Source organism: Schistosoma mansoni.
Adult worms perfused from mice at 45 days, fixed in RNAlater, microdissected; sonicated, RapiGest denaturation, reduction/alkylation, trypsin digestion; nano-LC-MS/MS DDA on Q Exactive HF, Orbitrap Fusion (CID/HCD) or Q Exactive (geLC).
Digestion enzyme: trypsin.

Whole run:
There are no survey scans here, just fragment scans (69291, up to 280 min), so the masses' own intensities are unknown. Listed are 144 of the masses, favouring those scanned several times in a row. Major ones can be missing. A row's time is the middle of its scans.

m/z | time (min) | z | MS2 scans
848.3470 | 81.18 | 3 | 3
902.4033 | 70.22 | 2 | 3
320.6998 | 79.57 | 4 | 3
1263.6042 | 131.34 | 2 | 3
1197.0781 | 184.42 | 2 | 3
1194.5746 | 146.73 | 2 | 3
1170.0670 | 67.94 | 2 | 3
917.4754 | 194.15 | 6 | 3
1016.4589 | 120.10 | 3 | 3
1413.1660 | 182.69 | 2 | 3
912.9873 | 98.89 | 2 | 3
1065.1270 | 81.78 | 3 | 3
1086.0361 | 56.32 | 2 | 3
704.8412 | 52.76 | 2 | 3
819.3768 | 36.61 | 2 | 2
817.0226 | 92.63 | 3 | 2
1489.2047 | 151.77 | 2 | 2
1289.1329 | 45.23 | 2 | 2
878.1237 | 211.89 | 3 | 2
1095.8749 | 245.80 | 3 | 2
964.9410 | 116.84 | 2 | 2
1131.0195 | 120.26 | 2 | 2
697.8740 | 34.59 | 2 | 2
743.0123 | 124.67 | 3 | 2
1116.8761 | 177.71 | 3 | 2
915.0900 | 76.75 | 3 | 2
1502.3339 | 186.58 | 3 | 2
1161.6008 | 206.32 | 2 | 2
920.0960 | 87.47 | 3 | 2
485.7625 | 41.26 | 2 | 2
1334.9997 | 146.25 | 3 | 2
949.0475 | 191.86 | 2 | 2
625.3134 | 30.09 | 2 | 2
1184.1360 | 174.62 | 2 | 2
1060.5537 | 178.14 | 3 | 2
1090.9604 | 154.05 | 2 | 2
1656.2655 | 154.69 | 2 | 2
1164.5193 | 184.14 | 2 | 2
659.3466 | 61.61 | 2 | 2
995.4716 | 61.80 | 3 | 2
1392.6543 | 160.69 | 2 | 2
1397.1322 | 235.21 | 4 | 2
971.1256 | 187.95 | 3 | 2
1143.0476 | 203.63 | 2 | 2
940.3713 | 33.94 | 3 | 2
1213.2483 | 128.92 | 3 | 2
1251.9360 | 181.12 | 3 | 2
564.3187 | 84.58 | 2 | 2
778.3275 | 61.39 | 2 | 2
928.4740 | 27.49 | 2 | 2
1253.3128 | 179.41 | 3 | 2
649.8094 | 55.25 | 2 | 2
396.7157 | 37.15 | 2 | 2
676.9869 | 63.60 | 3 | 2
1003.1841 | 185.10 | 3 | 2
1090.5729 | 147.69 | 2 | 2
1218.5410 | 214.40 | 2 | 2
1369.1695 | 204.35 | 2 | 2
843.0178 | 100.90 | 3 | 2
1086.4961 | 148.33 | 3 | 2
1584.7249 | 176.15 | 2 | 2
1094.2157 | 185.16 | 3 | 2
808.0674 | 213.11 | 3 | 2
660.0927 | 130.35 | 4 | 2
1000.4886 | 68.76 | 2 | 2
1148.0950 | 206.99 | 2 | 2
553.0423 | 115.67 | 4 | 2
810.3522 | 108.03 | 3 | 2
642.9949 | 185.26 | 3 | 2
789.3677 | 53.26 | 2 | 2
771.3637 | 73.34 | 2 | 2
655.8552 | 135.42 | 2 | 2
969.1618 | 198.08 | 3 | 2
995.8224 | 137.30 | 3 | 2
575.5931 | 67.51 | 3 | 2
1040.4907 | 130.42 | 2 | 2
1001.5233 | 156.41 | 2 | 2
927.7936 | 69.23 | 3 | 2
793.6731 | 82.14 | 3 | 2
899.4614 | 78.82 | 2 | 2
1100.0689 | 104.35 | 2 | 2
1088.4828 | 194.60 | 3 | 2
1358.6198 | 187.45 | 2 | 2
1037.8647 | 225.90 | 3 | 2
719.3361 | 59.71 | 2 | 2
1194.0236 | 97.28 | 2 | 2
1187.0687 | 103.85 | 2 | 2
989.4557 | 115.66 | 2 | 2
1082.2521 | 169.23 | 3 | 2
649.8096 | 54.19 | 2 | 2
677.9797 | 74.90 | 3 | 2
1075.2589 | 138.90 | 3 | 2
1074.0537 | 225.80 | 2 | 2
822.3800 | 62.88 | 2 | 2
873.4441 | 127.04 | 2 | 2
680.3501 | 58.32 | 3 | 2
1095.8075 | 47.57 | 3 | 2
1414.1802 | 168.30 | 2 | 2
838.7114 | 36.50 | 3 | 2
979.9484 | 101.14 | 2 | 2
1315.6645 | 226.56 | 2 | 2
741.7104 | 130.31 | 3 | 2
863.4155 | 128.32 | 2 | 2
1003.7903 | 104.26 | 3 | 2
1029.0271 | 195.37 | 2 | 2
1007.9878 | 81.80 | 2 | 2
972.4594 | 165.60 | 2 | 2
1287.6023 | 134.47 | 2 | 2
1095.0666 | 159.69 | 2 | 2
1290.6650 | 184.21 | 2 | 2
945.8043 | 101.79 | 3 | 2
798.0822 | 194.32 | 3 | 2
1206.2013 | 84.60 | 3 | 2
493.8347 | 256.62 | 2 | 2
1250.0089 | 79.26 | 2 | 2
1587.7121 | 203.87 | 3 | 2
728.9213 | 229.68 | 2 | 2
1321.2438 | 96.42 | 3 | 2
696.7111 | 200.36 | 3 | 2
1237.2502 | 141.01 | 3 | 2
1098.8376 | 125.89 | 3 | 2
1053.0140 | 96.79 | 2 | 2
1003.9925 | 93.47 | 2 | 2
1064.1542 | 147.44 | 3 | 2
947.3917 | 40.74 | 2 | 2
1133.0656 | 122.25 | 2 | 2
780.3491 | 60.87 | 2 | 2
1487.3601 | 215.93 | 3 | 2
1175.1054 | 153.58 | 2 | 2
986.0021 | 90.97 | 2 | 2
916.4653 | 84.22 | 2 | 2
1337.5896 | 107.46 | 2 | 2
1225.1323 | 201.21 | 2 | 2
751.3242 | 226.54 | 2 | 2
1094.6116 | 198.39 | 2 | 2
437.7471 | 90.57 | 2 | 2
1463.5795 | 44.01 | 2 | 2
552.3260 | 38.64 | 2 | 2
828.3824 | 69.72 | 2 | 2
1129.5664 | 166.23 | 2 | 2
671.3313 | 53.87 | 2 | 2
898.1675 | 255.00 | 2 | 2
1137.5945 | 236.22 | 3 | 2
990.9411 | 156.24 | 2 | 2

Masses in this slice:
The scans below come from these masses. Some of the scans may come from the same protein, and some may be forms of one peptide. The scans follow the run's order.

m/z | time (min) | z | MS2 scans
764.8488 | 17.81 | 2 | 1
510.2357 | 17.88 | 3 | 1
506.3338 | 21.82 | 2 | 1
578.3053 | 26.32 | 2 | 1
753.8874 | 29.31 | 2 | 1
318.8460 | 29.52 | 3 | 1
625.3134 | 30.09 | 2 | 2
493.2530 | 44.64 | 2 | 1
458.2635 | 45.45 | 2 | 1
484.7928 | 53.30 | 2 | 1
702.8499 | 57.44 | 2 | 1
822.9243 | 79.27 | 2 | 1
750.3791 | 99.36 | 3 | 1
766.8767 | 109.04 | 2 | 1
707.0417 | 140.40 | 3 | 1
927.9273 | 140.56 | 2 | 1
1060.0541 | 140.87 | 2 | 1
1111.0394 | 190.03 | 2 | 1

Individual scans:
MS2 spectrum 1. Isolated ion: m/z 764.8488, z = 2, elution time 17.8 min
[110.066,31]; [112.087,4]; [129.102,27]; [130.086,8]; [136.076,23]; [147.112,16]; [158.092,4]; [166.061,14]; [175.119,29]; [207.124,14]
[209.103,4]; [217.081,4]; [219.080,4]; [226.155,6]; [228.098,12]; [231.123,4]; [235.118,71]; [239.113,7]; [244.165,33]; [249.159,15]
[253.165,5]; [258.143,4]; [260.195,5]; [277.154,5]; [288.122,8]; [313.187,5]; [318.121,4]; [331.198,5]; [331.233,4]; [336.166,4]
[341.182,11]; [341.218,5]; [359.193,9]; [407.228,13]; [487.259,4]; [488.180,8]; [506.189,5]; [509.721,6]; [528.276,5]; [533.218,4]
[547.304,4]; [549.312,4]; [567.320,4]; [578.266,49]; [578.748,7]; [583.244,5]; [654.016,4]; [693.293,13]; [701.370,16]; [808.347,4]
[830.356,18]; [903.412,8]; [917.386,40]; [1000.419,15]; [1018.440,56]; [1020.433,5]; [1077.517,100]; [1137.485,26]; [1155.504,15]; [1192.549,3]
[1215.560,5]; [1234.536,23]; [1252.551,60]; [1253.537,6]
Best candidate: LYPHTSHDSGVC[Carbamidomethyl]R
P(correct): 99%
Protein: Protein kinase domain-containing protein (A0A3Q0KMT4)
Labelled peaks: 175.119 y1; 578.266 y5; 693.293 y6; 830.356 y7; 917.386 y8; 1018.440 y9; 509.721 y9^2+; 1155.504 y10; 1252.551 y11; 277.154 b2; 158.092 y1-NH3; 318.121 y2-NH3; 1000.419 y9-H2O; 1137.485 y10-H2O; 1234.536 y11-H2O; 1020.433 b9-H2O; 249.159 a2; 207.124 int PH-CO; 235.118 int PH; 239.113 int HT; 336.166 int PHT; 112.087 imm. R-NH3; 136.076 imm. Y

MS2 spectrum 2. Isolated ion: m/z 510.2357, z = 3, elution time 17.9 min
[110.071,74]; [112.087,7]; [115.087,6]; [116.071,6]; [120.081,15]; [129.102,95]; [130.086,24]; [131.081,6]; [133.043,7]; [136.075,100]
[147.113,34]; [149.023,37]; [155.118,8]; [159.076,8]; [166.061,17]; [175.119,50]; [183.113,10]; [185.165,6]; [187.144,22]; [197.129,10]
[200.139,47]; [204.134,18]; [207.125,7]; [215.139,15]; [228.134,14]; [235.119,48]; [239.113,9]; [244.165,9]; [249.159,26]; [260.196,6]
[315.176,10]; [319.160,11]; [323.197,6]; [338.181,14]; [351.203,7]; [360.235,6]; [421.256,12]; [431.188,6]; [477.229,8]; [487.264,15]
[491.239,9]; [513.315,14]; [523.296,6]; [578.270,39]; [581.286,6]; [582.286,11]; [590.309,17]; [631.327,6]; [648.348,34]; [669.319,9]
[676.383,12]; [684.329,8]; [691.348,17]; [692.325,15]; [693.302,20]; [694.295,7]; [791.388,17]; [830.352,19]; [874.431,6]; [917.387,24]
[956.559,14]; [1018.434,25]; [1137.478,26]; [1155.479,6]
The same neutral mass as scan 1, at another charge and at about the same time. Recurring here: that scan's y1, y5, y6, y7, y8 and y9.
Best candidate: LYPHTSHDSGVC[Carbamidomethyl]R
P(correct): 99%
Protein: Protein kinase domain-containing protein (A0A3Q0KMT4)
Labelled peaks: 175.119 y1; 491.239 y4; 578.270 y5; 693.302 y6; 830.352 y7; 917.387 y8; 1018.434 y9; 1137.478 y10-H2O; 249.159 a2; 110.071 imm. H; 112.087 imm. R-NH3; 133.043 imm. C(cam); 136.075 imm. Y

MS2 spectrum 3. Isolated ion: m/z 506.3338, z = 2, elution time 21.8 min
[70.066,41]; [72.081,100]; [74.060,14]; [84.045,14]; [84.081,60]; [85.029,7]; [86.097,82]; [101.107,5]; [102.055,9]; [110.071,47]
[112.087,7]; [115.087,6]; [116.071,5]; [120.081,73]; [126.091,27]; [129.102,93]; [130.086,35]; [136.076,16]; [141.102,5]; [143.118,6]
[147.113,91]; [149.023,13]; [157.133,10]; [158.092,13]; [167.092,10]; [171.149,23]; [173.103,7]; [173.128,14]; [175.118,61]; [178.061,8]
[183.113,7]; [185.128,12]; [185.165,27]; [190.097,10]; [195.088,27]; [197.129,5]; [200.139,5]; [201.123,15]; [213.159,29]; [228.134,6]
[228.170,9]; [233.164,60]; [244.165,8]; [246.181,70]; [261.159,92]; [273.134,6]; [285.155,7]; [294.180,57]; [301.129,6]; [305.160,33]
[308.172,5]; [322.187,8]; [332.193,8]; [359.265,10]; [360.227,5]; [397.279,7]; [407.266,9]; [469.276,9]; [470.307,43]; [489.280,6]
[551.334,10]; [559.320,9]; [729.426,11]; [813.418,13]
Best candidate: no peptide assigned

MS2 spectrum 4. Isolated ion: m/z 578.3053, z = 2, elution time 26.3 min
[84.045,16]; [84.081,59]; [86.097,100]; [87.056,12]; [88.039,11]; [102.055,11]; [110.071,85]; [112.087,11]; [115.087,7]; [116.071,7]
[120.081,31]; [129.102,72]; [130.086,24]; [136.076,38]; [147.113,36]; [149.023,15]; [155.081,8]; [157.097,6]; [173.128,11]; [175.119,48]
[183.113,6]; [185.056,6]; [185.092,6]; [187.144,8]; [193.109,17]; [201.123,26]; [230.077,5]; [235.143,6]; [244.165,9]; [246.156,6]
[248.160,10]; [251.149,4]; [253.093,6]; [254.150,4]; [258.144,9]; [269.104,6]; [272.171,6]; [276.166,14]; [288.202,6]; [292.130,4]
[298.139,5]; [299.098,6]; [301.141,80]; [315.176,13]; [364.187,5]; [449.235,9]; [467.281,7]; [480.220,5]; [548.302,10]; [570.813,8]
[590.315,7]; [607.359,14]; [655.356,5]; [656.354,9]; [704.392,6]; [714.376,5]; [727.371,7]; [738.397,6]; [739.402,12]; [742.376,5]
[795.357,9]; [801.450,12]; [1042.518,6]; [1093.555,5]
Best candidate: LSDLHDNITK
P(correct): 99%
Protein: Tropomyosin, putative (G4M1N6)
Labelled peaks: 147.113 y1; 248.160 y2; 590.315 y5; 727.371 y6; 364.187 y6^2+; 1042.518 y9; 201.123 b2; 795.357 b7; 129.102 y1-H2O; 130.086 y1-NH3; 183.113 b2-H2O; 298.139 b3-H2O; 173.128 a2; 480.220 int LHDN; 84.081 imm. K-NH3; 86.097 imm. L/I; 87.056 imm. N; 88.039 imm. D; 110.071 imm. H

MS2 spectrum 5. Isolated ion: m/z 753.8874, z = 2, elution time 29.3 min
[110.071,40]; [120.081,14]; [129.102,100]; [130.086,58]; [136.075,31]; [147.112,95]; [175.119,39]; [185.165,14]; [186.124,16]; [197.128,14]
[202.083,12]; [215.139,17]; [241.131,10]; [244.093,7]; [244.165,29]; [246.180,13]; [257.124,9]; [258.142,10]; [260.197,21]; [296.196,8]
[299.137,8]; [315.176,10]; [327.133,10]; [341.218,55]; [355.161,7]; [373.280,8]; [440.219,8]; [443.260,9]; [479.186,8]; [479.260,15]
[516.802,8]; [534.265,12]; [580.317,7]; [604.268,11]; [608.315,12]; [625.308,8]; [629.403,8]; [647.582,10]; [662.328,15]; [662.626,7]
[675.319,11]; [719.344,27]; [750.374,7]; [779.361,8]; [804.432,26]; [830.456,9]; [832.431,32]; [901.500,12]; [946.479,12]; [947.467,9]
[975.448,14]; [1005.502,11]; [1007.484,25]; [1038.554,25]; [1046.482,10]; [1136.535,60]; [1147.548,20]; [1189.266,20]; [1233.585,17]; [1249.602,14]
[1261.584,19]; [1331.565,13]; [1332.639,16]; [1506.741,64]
Best candidate: TRFEQGINSNNVK
P(correct): 99%
Protein: Putative cortactin (A0A3Q0KVC0)
Labelled peaks: 147.112 y1; 246.180 y2; 1249.602 y11; 625.308 y11^2+; 534.265 b4; 662.328 b5; 719.344 b6; 832.431 b7; 946.479 b8; 1147.548 b10; 1261.584 b11; 129.102 y1-H2O; 130.086 y1-NH3; 241.131 b2-NH3; 804.432 a7; 1233.585 a11; 120.081 imm. F

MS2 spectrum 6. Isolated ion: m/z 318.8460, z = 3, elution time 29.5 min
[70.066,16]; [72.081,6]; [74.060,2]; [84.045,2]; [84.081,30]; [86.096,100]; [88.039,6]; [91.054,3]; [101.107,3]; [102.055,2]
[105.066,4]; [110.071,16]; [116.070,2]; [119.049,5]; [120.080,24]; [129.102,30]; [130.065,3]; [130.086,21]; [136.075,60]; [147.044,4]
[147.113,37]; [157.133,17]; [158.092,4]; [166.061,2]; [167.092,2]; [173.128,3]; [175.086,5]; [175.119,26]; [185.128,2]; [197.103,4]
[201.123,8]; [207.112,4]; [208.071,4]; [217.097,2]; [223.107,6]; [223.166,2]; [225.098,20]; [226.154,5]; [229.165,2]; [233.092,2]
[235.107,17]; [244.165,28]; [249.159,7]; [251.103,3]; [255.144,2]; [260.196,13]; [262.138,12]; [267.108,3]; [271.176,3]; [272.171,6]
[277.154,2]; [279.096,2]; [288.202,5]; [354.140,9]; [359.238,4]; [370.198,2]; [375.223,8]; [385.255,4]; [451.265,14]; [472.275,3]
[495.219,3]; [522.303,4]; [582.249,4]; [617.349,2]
Best candidate: LSHELDLK
P(correct): 99%
Protein: Tropomyosin, putative (G4M1N6)
Labelled peaks: 147.113 y1; 74.060 y1^2+; 260.196 y2; 375.223 y3; 617.349 y5; 201.123 b2; 129.102 y1-H2O; 130.086 y1-NH3; 173.128 a2; 354.140 int SHE; 495.219 int HELD; 84.045 imm. E-H2O; 84.081 imm. K-NH3; 86.096 imm. L/I; 88.039 imm. D; 101.107 imm. K; 102.055 imm. E; 110.071 imm. H

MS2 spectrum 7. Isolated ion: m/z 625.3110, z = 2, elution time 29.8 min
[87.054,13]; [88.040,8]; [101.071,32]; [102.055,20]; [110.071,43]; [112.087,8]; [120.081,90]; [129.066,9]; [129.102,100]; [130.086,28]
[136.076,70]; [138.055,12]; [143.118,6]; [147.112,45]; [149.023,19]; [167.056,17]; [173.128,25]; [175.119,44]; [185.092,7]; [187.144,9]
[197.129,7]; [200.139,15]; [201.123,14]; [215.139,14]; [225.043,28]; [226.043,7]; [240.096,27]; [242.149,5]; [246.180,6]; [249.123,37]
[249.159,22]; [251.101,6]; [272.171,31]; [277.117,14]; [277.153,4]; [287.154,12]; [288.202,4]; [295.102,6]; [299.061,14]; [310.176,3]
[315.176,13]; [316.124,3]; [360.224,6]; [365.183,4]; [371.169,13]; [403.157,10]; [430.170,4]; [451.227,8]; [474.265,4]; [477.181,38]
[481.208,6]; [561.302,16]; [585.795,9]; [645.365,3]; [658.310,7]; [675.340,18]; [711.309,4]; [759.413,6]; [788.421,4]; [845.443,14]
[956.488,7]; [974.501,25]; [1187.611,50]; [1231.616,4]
Relative to scan 5, this peptide measures about 257.15 Da lighter. Shared peaks include scan 5's y1 and y2. Shifted by that mass: that scan's b4 to 277.117 (b2 here).
Best candidate: FEQGINSNNVK
P(correct): 99%
Protein: Putative cortactin (A0A3Q0KVC0)
Labelled peaks: 147.112 y1; 246.180 y2; 360.224 y3; 474.265 y4; 561.302 y5; 675.340 y6; 788.421 y7; 845.443 y8; 277.117 b2; 129.102 y1-H2O; 130.086 y1-NH3; 658.310 y6-NH3; 956.488 y9-NH3; 249.123 a2; 316.124 int NSN; 430.170 int NSNN; 87.054 imm. N; 101.071 imm. Q; 102.055 imm. E; 120.081 imm. F

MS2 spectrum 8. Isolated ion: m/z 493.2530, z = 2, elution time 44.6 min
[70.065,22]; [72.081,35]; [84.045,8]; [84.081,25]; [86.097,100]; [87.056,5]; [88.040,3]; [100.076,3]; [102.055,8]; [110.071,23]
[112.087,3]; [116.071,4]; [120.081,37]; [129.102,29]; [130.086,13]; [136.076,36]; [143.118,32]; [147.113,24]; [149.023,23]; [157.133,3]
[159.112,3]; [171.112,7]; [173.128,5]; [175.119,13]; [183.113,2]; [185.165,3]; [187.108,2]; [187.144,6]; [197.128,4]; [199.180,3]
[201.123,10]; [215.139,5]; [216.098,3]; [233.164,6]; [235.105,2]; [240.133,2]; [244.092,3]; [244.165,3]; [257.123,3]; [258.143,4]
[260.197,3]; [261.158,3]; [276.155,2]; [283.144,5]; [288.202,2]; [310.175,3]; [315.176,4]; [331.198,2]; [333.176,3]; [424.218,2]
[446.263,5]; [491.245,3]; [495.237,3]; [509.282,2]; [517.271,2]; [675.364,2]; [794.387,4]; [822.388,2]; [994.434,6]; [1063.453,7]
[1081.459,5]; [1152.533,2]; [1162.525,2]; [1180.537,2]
Best candidate: YFAITNEK
P(correct): 95%
Protein: Vesicle-associated membrane protein 7 (IMP25, Q26586)
Labelled peaks: 147.113 y1; 276.155 y2; 491.245 y4; 675.364 y6; 129.102 y1-H2O; 130.086 y1-NH3; 258.143 y2-H2O; 283.144 a2; 84.045 imm. E-H2O; 84.081 imm. K-NH3; 86.097 imm. L/I; 87.056 imm. N; 102.055 imm. E; 120.081 imm. F; 136.076 imm. Y

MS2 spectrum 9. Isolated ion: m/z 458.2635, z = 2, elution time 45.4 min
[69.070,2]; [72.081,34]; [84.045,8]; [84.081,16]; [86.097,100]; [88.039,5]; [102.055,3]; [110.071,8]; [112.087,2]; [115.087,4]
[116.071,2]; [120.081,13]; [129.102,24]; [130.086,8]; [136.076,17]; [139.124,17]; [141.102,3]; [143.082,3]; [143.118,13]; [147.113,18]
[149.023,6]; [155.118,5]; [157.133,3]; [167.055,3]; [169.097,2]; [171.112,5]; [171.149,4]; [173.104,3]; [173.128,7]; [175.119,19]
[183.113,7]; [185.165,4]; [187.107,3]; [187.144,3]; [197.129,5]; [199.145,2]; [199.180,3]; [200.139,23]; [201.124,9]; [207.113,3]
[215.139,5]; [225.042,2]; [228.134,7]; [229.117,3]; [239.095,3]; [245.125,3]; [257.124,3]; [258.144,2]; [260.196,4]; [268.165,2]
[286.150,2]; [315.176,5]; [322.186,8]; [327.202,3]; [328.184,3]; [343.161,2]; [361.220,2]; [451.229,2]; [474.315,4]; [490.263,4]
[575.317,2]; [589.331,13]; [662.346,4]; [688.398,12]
Best candidate: NLVVEVSR
P(correct): 90%
Protein: Vesicle-associated membrane protein 7 (IMP25, Q26586)
Labelled peaks: 175.119 y1; 361.220 y3; 490.263 y4; 589.331 y5; 688.398 y6; 228.134 b2; 327.202 b3; 245.125 y2-NH3; 200.139 a2; 169.097 int VS-H2O; 171.149 int VV-CO; 187.107 int VS; 199.145 int VV; 201.124 int VE-CO; 229.117 int VE; 328.184 int VVE; 72.081 imm. V; 84.045 imm. E-H2O; 86.097 imm. L/I; 102.055 imm. E; 112.087 imm. R-NH3

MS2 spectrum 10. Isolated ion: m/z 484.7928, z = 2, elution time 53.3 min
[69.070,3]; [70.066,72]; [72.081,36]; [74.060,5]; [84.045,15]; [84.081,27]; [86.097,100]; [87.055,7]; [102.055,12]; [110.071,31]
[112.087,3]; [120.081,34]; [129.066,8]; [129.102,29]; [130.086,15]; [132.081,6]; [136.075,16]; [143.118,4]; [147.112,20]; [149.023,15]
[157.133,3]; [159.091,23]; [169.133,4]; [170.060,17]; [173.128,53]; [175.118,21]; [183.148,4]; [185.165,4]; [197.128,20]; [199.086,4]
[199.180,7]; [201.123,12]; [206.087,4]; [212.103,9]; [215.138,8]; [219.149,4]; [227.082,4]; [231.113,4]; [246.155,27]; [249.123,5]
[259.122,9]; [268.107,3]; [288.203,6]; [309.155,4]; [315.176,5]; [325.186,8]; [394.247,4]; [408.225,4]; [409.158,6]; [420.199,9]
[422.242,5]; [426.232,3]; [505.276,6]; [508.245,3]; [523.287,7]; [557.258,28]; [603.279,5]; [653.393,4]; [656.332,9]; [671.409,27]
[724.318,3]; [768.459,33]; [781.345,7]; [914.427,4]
Best candidate: SLPPNLTVK
P(correct): 90%
Protein: Large ribosomal subunit protein eL38 (A0A5K4FC25)
Labelled peaks: 147.112 y1; 671.409 y6; 768.459 y7; 201.123 b2; 129.102 y1-H2O; 130.086 y1-NH3; 653.393 y6-H2O; 173.128 a2; 197.128 int LT-H2O; 212.103 int PN; 215.138 int LT; 309.155 int PPN; 325.186 int PNL; 422.242 int LPPN; 426.232 int PNLT; 523.287 int PPNLT; 70.066 imm. P; 72.081 imm. V; 74.060 imm. T; 84.081 imm. K-NH3; 86.097 imm. L/I; 87.055 imm. N

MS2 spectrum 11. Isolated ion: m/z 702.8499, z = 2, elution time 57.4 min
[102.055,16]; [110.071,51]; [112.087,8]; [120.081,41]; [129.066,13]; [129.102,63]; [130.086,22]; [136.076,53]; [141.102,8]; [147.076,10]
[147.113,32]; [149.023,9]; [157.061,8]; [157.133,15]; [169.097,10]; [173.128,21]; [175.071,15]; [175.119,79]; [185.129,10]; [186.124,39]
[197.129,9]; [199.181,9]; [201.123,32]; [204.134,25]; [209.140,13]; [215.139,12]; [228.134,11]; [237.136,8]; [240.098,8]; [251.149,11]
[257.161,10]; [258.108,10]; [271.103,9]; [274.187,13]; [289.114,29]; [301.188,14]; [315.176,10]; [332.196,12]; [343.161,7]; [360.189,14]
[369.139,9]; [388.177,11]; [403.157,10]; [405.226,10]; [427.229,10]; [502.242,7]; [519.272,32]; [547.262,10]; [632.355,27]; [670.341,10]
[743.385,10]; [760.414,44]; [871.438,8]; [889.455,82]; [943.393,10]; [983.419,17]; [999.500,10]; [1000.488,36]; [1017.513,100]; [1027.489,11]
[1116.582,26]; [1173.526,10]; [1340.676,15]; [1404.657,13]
Best candidate: SSNVQEQINMVR
P(correct): 99%
Protein: Tropomyosin, putative (G4M1N6)
Labelled peaks: 175.119 y1; 274.187 y2; 405.226 y3; 519.272 y4; 632.355 y5; 760.414 y6; 889.455 y7; 1017.513 y8; 1116.582 y9; 175.071 b2; 289.114 b3; 257.161 y2-NH3; 502.242 y4-NH3; 743.385 y6-NH3; 871.438 y7-H2O; 999.500 y8-H2O; 157.061 b2-H2O; 271.103 b3-H2O; 147.076 a2; 228.134 int VQ; 240.098 int QE-H2O; 258.108 int QE; 102.055 imm. E; 112.087 imm. R-NH3

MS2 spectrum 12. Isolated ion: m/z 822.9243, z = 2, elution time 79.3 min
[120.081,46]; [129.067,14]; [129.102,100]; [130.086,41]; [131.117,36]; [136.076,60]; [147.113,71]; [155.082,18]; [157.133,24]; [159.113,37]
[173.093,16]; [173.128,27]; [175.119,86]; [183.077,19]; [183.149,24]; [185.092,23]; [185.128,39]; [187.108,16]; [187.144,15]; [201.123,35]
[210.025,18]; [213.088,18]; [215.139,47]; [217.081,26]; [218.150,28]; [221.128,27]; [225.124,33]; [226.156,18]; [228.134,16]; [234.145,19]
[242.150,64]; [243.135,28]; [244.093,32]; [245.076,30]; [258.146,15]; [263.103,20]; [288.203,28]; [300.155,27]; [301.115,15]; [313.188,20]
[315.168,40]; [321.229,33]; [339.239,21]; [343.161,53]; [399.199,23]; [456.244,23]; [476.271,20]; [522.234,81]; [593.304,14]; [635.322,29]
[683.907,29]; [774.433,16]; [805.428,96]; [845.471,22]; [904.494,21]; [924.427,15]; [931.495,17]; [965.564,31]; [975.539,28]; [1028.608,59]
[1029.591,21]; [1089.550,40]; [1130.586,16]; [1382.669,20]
Best candidate: LQAQNDAVGLIC[Carbamidomethyl]QSK
P(correct): 99%
Protein: 26S proteasome non-ATPase regulatory subunit 4 (O17453)
Labelled peaks: 147.113 y1; 234.145 y2; 522.234 y4; 635.322 y5; 805.428 y7; 904.494 y8; 975.539 y9; 242.150 b2; 313.188 b3; 129.102 y1-H2O; 130.086 y1-NH3; 225.124 b2-NH3; 228.134 int AVG; 301.115 int NDA; 343.161 int DAVG

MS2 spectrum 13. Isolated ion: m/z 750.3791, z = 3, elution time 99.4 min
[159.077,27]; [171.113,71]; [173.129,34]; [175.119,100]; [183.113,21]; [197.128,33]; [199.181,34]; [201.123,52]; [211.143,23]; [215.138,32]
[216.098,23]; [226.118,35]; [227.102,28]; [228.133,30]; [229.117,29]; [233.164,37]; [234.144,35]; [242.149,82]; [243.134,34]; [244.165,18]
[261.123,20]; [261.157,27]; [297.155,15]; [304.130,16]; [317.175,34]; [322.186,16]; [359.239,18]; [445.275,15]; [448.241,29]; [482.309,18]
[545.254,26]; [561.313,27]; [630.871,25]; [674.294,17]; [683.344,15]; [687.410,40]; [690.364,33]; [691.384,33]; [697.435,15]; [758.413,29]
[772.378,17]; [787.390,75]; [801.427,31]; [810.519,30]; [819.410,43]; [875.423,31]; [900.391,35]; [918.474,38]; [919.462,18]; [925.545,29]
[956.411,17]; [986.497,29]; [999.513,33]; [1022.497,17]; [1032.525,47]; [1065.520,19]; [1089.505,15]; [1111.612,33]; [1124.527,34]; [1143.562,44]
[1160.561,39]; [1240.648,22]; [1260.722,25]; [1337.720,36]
Best candidate: SAKPEYQAFIQAQPTDDIAR
P(correct): 85%
Not ruled out: something unlisted, 15%
Protein: Mediator of RNA polymerase II transcription subunit 21 (A0A5K4FD93)
Labelled peaks: 175.119 y1; 359.239 y3; 787.390 y7; 986.497 y9; 159.077 b2; 875.423 b8; 1022.497 b9
Looks chimeric with: RC[Carbamidomethyl]LDEPELFYKPC[Carbamidomethyl]IVNAK/3 at m/z 751.38, with 545.254 b4; 674.294 b5; 801.427 y7; 900.391 b7

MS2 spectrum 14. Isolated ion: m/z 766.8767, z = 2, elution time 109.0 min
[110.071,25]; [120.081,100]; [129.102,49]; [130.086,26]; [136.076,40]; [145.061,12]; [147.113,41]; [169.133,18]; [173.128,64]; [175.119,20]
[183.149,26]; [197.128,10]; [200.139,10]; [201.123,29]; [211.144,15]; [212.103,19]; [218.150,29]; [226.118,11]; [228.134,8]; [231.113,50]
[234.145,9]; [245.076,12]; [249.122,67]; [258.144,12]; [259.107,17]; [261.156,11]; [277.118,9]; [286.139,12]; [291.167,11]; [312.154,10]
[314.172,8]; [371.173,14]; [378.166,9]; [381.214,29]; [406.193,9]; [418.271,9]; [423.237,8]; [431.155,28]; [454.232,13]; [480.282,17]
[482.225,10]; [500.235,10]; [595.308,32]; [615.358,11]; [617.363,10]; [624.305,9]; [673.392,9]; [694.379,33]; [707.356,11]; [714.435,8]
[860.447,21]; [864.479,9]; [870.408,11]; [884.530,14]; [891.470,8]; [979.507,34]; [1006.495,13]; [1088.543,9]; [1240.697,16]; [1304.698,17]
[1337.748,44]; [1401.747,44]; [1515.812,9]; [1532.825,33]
Best candidate: SLEDEVNEAQSLAK
P(correct): 99%
Protein: Tropomyosin, putative (G4M1N6)
Labelled peaks: 147.113 y1; 218.150 y2; 617.363 y6; 860.447 y8; 201.123 b2; 129.102 y1-H2O; 130.086 y1-NH3; 200.139 y2-H2O; 312.154 b3-H2O; 173.128 a2

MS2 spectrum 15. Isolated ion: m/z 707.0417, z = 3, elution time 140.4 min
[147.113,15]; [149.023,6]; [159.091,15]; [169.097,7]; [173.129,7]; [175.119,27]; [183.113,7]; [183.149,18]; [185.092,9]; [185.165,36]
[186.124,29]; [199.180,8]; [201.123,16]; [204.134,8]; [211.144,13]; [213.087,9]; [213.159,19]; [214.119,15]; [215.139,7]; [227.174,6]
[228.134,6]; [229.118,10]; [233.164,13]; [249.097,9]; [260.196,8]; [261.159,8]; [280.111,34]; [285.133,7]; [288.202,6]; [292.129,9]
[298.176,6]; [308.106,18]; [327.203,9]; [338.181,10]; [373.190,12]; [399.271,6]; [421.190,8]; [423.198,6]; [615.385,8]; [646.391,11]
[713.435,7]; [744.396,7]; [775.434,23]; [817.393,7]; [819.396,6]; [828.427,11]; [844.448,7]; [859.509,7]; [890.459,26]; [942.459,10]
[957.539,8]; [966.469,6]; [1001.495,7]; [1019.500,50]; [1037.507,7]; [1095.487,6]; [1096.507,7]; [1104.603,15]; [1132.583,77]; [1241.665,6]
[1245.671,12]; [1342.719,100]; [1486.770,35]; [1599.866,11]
Best candidate: IVC[Carbamidomethyl]FIGSPILEDEKELTR
P(correct): 99%
Protein: 26S proteasome non-ATPase regulatory subunit 4 (O17453)
Labelled peaks: 175.119 y1; 646.391 y5; 775.434 y6; 890.459 y7; 1019.500 y8; 1132.583 y9; 1245.671 y10; 1342.719 y11; 1486.770 y13; 1599.866 y14; 213.159 b2; 373.190 b3; 186.124 y3-H2O^2+; 1001.495 y8-H2O; 185.165 a2; 183.149 int PI-CO; 185.092 int SP; 199.180 int IL-CO; 211.144 int PI; 215.139 int LT; 227.174 int IL; 233.164 int FI-CO; 261.159 int FI; 280.111 int C[Carbamidomethyl]F-CO; 298.176 int SPI; 308.106 int C[Carbamidomethyl]F; 421.190 int C[Carbamidomethyl]FI

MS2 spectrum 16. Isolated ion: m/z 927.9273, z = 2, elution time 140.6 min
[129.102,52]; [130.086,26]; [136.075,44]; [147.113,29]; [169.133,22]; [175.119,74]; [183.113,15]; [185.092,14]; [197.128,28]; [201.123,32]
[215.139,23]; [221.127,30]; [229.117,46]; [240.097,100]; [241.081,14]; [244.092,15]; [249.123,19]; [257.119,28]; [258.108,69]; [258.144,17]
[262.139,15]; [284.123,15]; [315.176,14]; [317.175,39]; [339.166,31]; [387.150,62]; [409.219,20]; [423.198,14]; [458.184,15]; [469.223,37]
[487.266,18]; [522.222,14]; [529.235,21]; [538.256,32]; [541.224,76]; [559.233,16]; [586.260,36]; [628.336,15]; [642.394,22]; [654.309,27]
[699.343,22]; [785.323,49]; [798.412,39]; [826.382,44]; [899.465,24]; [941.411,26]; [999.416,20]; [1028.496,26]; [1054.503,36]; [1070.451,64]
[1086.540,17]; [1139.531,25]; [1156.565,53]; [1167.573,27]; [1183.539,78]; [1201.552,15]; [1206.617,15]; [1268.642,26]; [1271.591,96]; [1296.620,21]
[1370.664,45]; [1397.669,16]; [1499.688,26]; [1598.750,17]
Best candidate: [Acetyl]-SQEATIIAVDNSDYMR
P(correct): 99%
Protein: 26S proteasome non-ATPase regulatory subunit 4 (O17453)
Labelled peaks: 175.119 y1; 469.223 y3; 785.323 y6; 999.416 y8; 1070.451 y9; 1183.539 y10; 1296.620 y11; 1397.669 y12; 699.343 y12^2+; 258.108 b2; 387.150 b3; 458.184 b4; 559.233 b5; 240.097 b2-H2O; 241.081 b2-NH3; 541.224 b5-H2O; 654.309 b6-H2O; 197.128 int TI-H2O; 215.139 int TI; 136.075 imm. Y

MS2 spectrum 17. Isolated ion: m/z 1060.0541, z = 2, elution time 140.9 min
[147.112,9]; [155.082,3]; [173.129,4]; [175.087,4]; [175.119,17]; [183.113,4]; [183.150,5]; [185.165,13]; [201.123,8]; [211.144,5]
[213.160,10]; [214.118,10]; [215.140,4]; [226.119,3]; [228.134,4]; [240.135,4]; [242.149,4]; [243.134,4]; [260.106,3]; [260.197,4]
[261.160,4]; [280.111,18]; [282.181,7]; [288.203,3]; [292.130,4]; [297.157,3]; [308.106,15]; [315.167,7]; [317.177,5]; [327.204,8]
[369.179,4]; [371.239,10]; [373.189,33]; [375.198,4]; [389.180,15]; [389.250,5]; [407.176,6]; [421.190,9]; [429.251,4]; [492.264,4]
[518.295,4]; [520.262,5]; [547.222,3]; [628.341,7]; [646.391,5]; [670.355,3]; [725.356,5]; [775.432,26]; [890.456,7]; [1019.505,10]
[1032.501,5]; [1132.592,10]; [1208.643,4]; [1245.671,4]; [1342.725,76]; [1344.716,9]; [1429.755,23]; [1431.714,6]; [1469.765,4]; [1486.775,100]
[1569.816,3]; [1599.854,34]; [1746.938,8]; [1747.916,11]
Same neutral mass as scan 15, in a different charge state and at about the same time. Shared peaks include that scan's y6, y7, y8, y9, y10, y11, y13 and y14.
Best candidate: IVC[Carbamidomethyl]FIGSPILEDEKELTR
P(correct): 99%
Protein: 26S proteasome non-ATPase regulatory subunit 4 (O17453)
Labelled peaks: 175.119 y1; 389.250 y3; 518.295 y4; 646.391 y5; 775.432 y6; 890.456 y7; 1019.505 y8; 1132.592 y9; 1245.671 y10; 1342.725 y11; 1429.755 y12; 1486.775 y13; 1599.854 y14; 1746.938 y15; 213.160 b2; 373.189 b3; 520.262 b4; 371.239 y3-H2O; 1469.765 y13-NH3; 185.165 a2; 492.264 a4; 183.150 int PI-CO; 211.144 int PI; 215.140 int LT; 243.134 int LE; 260.106 int VC[Carbamidomethyl]; 261.160 int FI; 280.111 int C[Carbamidomethyl]F-CO; 308.106 int C[Carbamidomethyl]F; 407.176 int VC[Carbamidomethyl]F; 421.190 int C[Carbamidomethyl]FI

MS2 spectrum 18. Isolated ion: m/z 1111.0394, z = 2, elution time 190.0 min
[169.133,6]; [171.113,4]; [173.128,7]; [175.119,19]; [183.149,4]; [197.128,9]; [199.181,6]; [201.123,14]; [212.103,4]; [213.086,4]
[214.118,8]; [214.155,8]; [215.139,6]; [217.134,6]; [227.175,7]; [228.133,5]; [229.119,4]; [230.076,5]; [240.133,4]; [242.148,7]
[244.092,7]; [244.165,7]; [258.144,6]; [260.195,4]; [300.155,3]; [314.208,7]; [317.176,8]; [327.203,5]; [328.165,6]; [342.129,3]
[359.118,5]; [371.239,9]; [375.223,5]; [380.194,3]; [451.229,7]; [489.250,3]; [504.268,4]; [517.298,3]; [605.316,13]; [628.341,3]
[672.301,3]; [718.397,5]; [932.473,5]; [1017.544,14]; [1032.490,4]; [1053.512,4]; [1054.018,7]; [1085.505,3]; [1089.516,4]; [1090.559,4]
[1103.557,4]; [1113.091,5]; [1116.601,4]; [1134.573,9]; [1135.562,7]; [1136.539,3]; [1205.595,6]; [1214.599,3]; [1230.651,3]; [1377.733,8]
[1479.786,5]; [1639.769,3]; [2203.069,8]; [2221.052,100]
Best candidate: AAENDELTFNVGEIITEVEK
P(correct): 90%
Protein: Putative cortactin (A0A3Q0KVC0)
Labelled peaks: 375.223 y3; 504.268 y4; 605.316 y5; 718.397 y6; 1017.544 y9; 1116.601 y10; 1230.651 y11; 1377.733 y12; 258.144 y2-H2O

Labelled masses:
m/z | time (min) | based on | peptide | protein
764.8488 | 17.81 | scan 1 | LYPHTSHDSGVC[Carbamidomethyl]R | Protein kinase domain-containing protein (A0A3Q0KMT4)
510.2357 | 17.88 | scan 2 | LYPHTSHDSGVC[Carbamidomethyl]R | Protein kinase domain-containing protein (A0A3Q0KMT4)
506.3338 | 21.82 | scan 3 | unlabelled | -
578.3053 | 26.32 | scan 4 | LSDLHDNITK | Tropomyosin, putative (G4M1N6)
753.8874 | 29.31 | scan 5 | TRFEQGINSNNVK | Putative cortactin (A0A3Q0KVC0)
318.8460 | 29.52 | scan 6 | LSHELDLK | Tropomyosin, putative (G4M1N6)
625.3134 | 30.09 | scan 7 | FEQGINSNNVK | Putative cortactin (A0A3Q0KVC0)
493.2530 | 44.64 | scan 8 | YFAITNEK | IMP25
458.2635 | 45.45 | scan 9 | NLVVEVSR | IMP25
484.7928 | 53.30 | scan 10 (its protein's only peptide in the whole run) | SLPPNLTVK | Large ribosomal subunit protein eL38 (A0A5K4FC25) (rests on one peptide)
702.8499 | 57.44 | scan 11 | SSNVQEQINMVR | Tropomyosin, putative (G4M1N6)
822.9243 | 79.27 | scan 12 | LQAQNDAVGLIC[Carbamidomethyl]QSK | 26S proteasome non-ATPase regulatory subunit 4 (O17453)
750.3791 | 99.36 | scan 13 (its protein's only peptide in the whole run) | SAKPEYQAFIQAQPTDDIAR | Mediator of RNA polymerase II transcription subunit 21 (A0A5K4FD93) (rests on one peptide)
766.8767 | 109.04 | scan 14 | SLEDEVNEAQSLAK | Tropomyosin, putative (G4M1N6)
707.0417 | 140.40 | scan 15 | IVC[Carbamidomethyl]FIGSPILEDEKELTR | 26S proteasome non-ATPase regulatory subunit 4 (O17453)
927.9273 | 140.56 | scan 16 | [Acetyl]-SQEATIIAVDNSDYMR | 26S proteasome non-ATPase regulatory subunit 4 (O17453)
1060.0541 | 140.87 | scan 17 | IVC[Carbamidomethyl]FIGSPILEDEKELTR | 26S proteasome non-ATPase regulatory subunit 4 (O17453)
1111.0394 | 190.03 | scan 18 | AAENDELTFNVGEIITEVEK | Putative cortactin (A0A3Q0KVC0)

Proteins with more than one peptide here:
- Scans 4, 6, 11 and 14: 4 peptides of Tropomyosin, putative (G4M1N6). These scans cover residues 11-28, 104-117 and 228-239 of its 245 residues.
- Scans 5, 7 and 18: 3 peptides of Putative cortactin (A0A3Q0KVC0). These scans cover residues 228-240 and 414-433 of its 458 residues.
- Scans 8 and 9: 2 peptides of Vesicle-associated membrane protein 7 (IMP25, Q26586). These scans cover residues 5-12 and 76-83 of its 223 residues.
- Scans 12, 15, 16 and 17: 3 peptides of 26S proteasome non-ATPase regulatory subunit 4 (O17453). These scans cover residues 2-17, 26-40 and 108-125 of its 420 residues.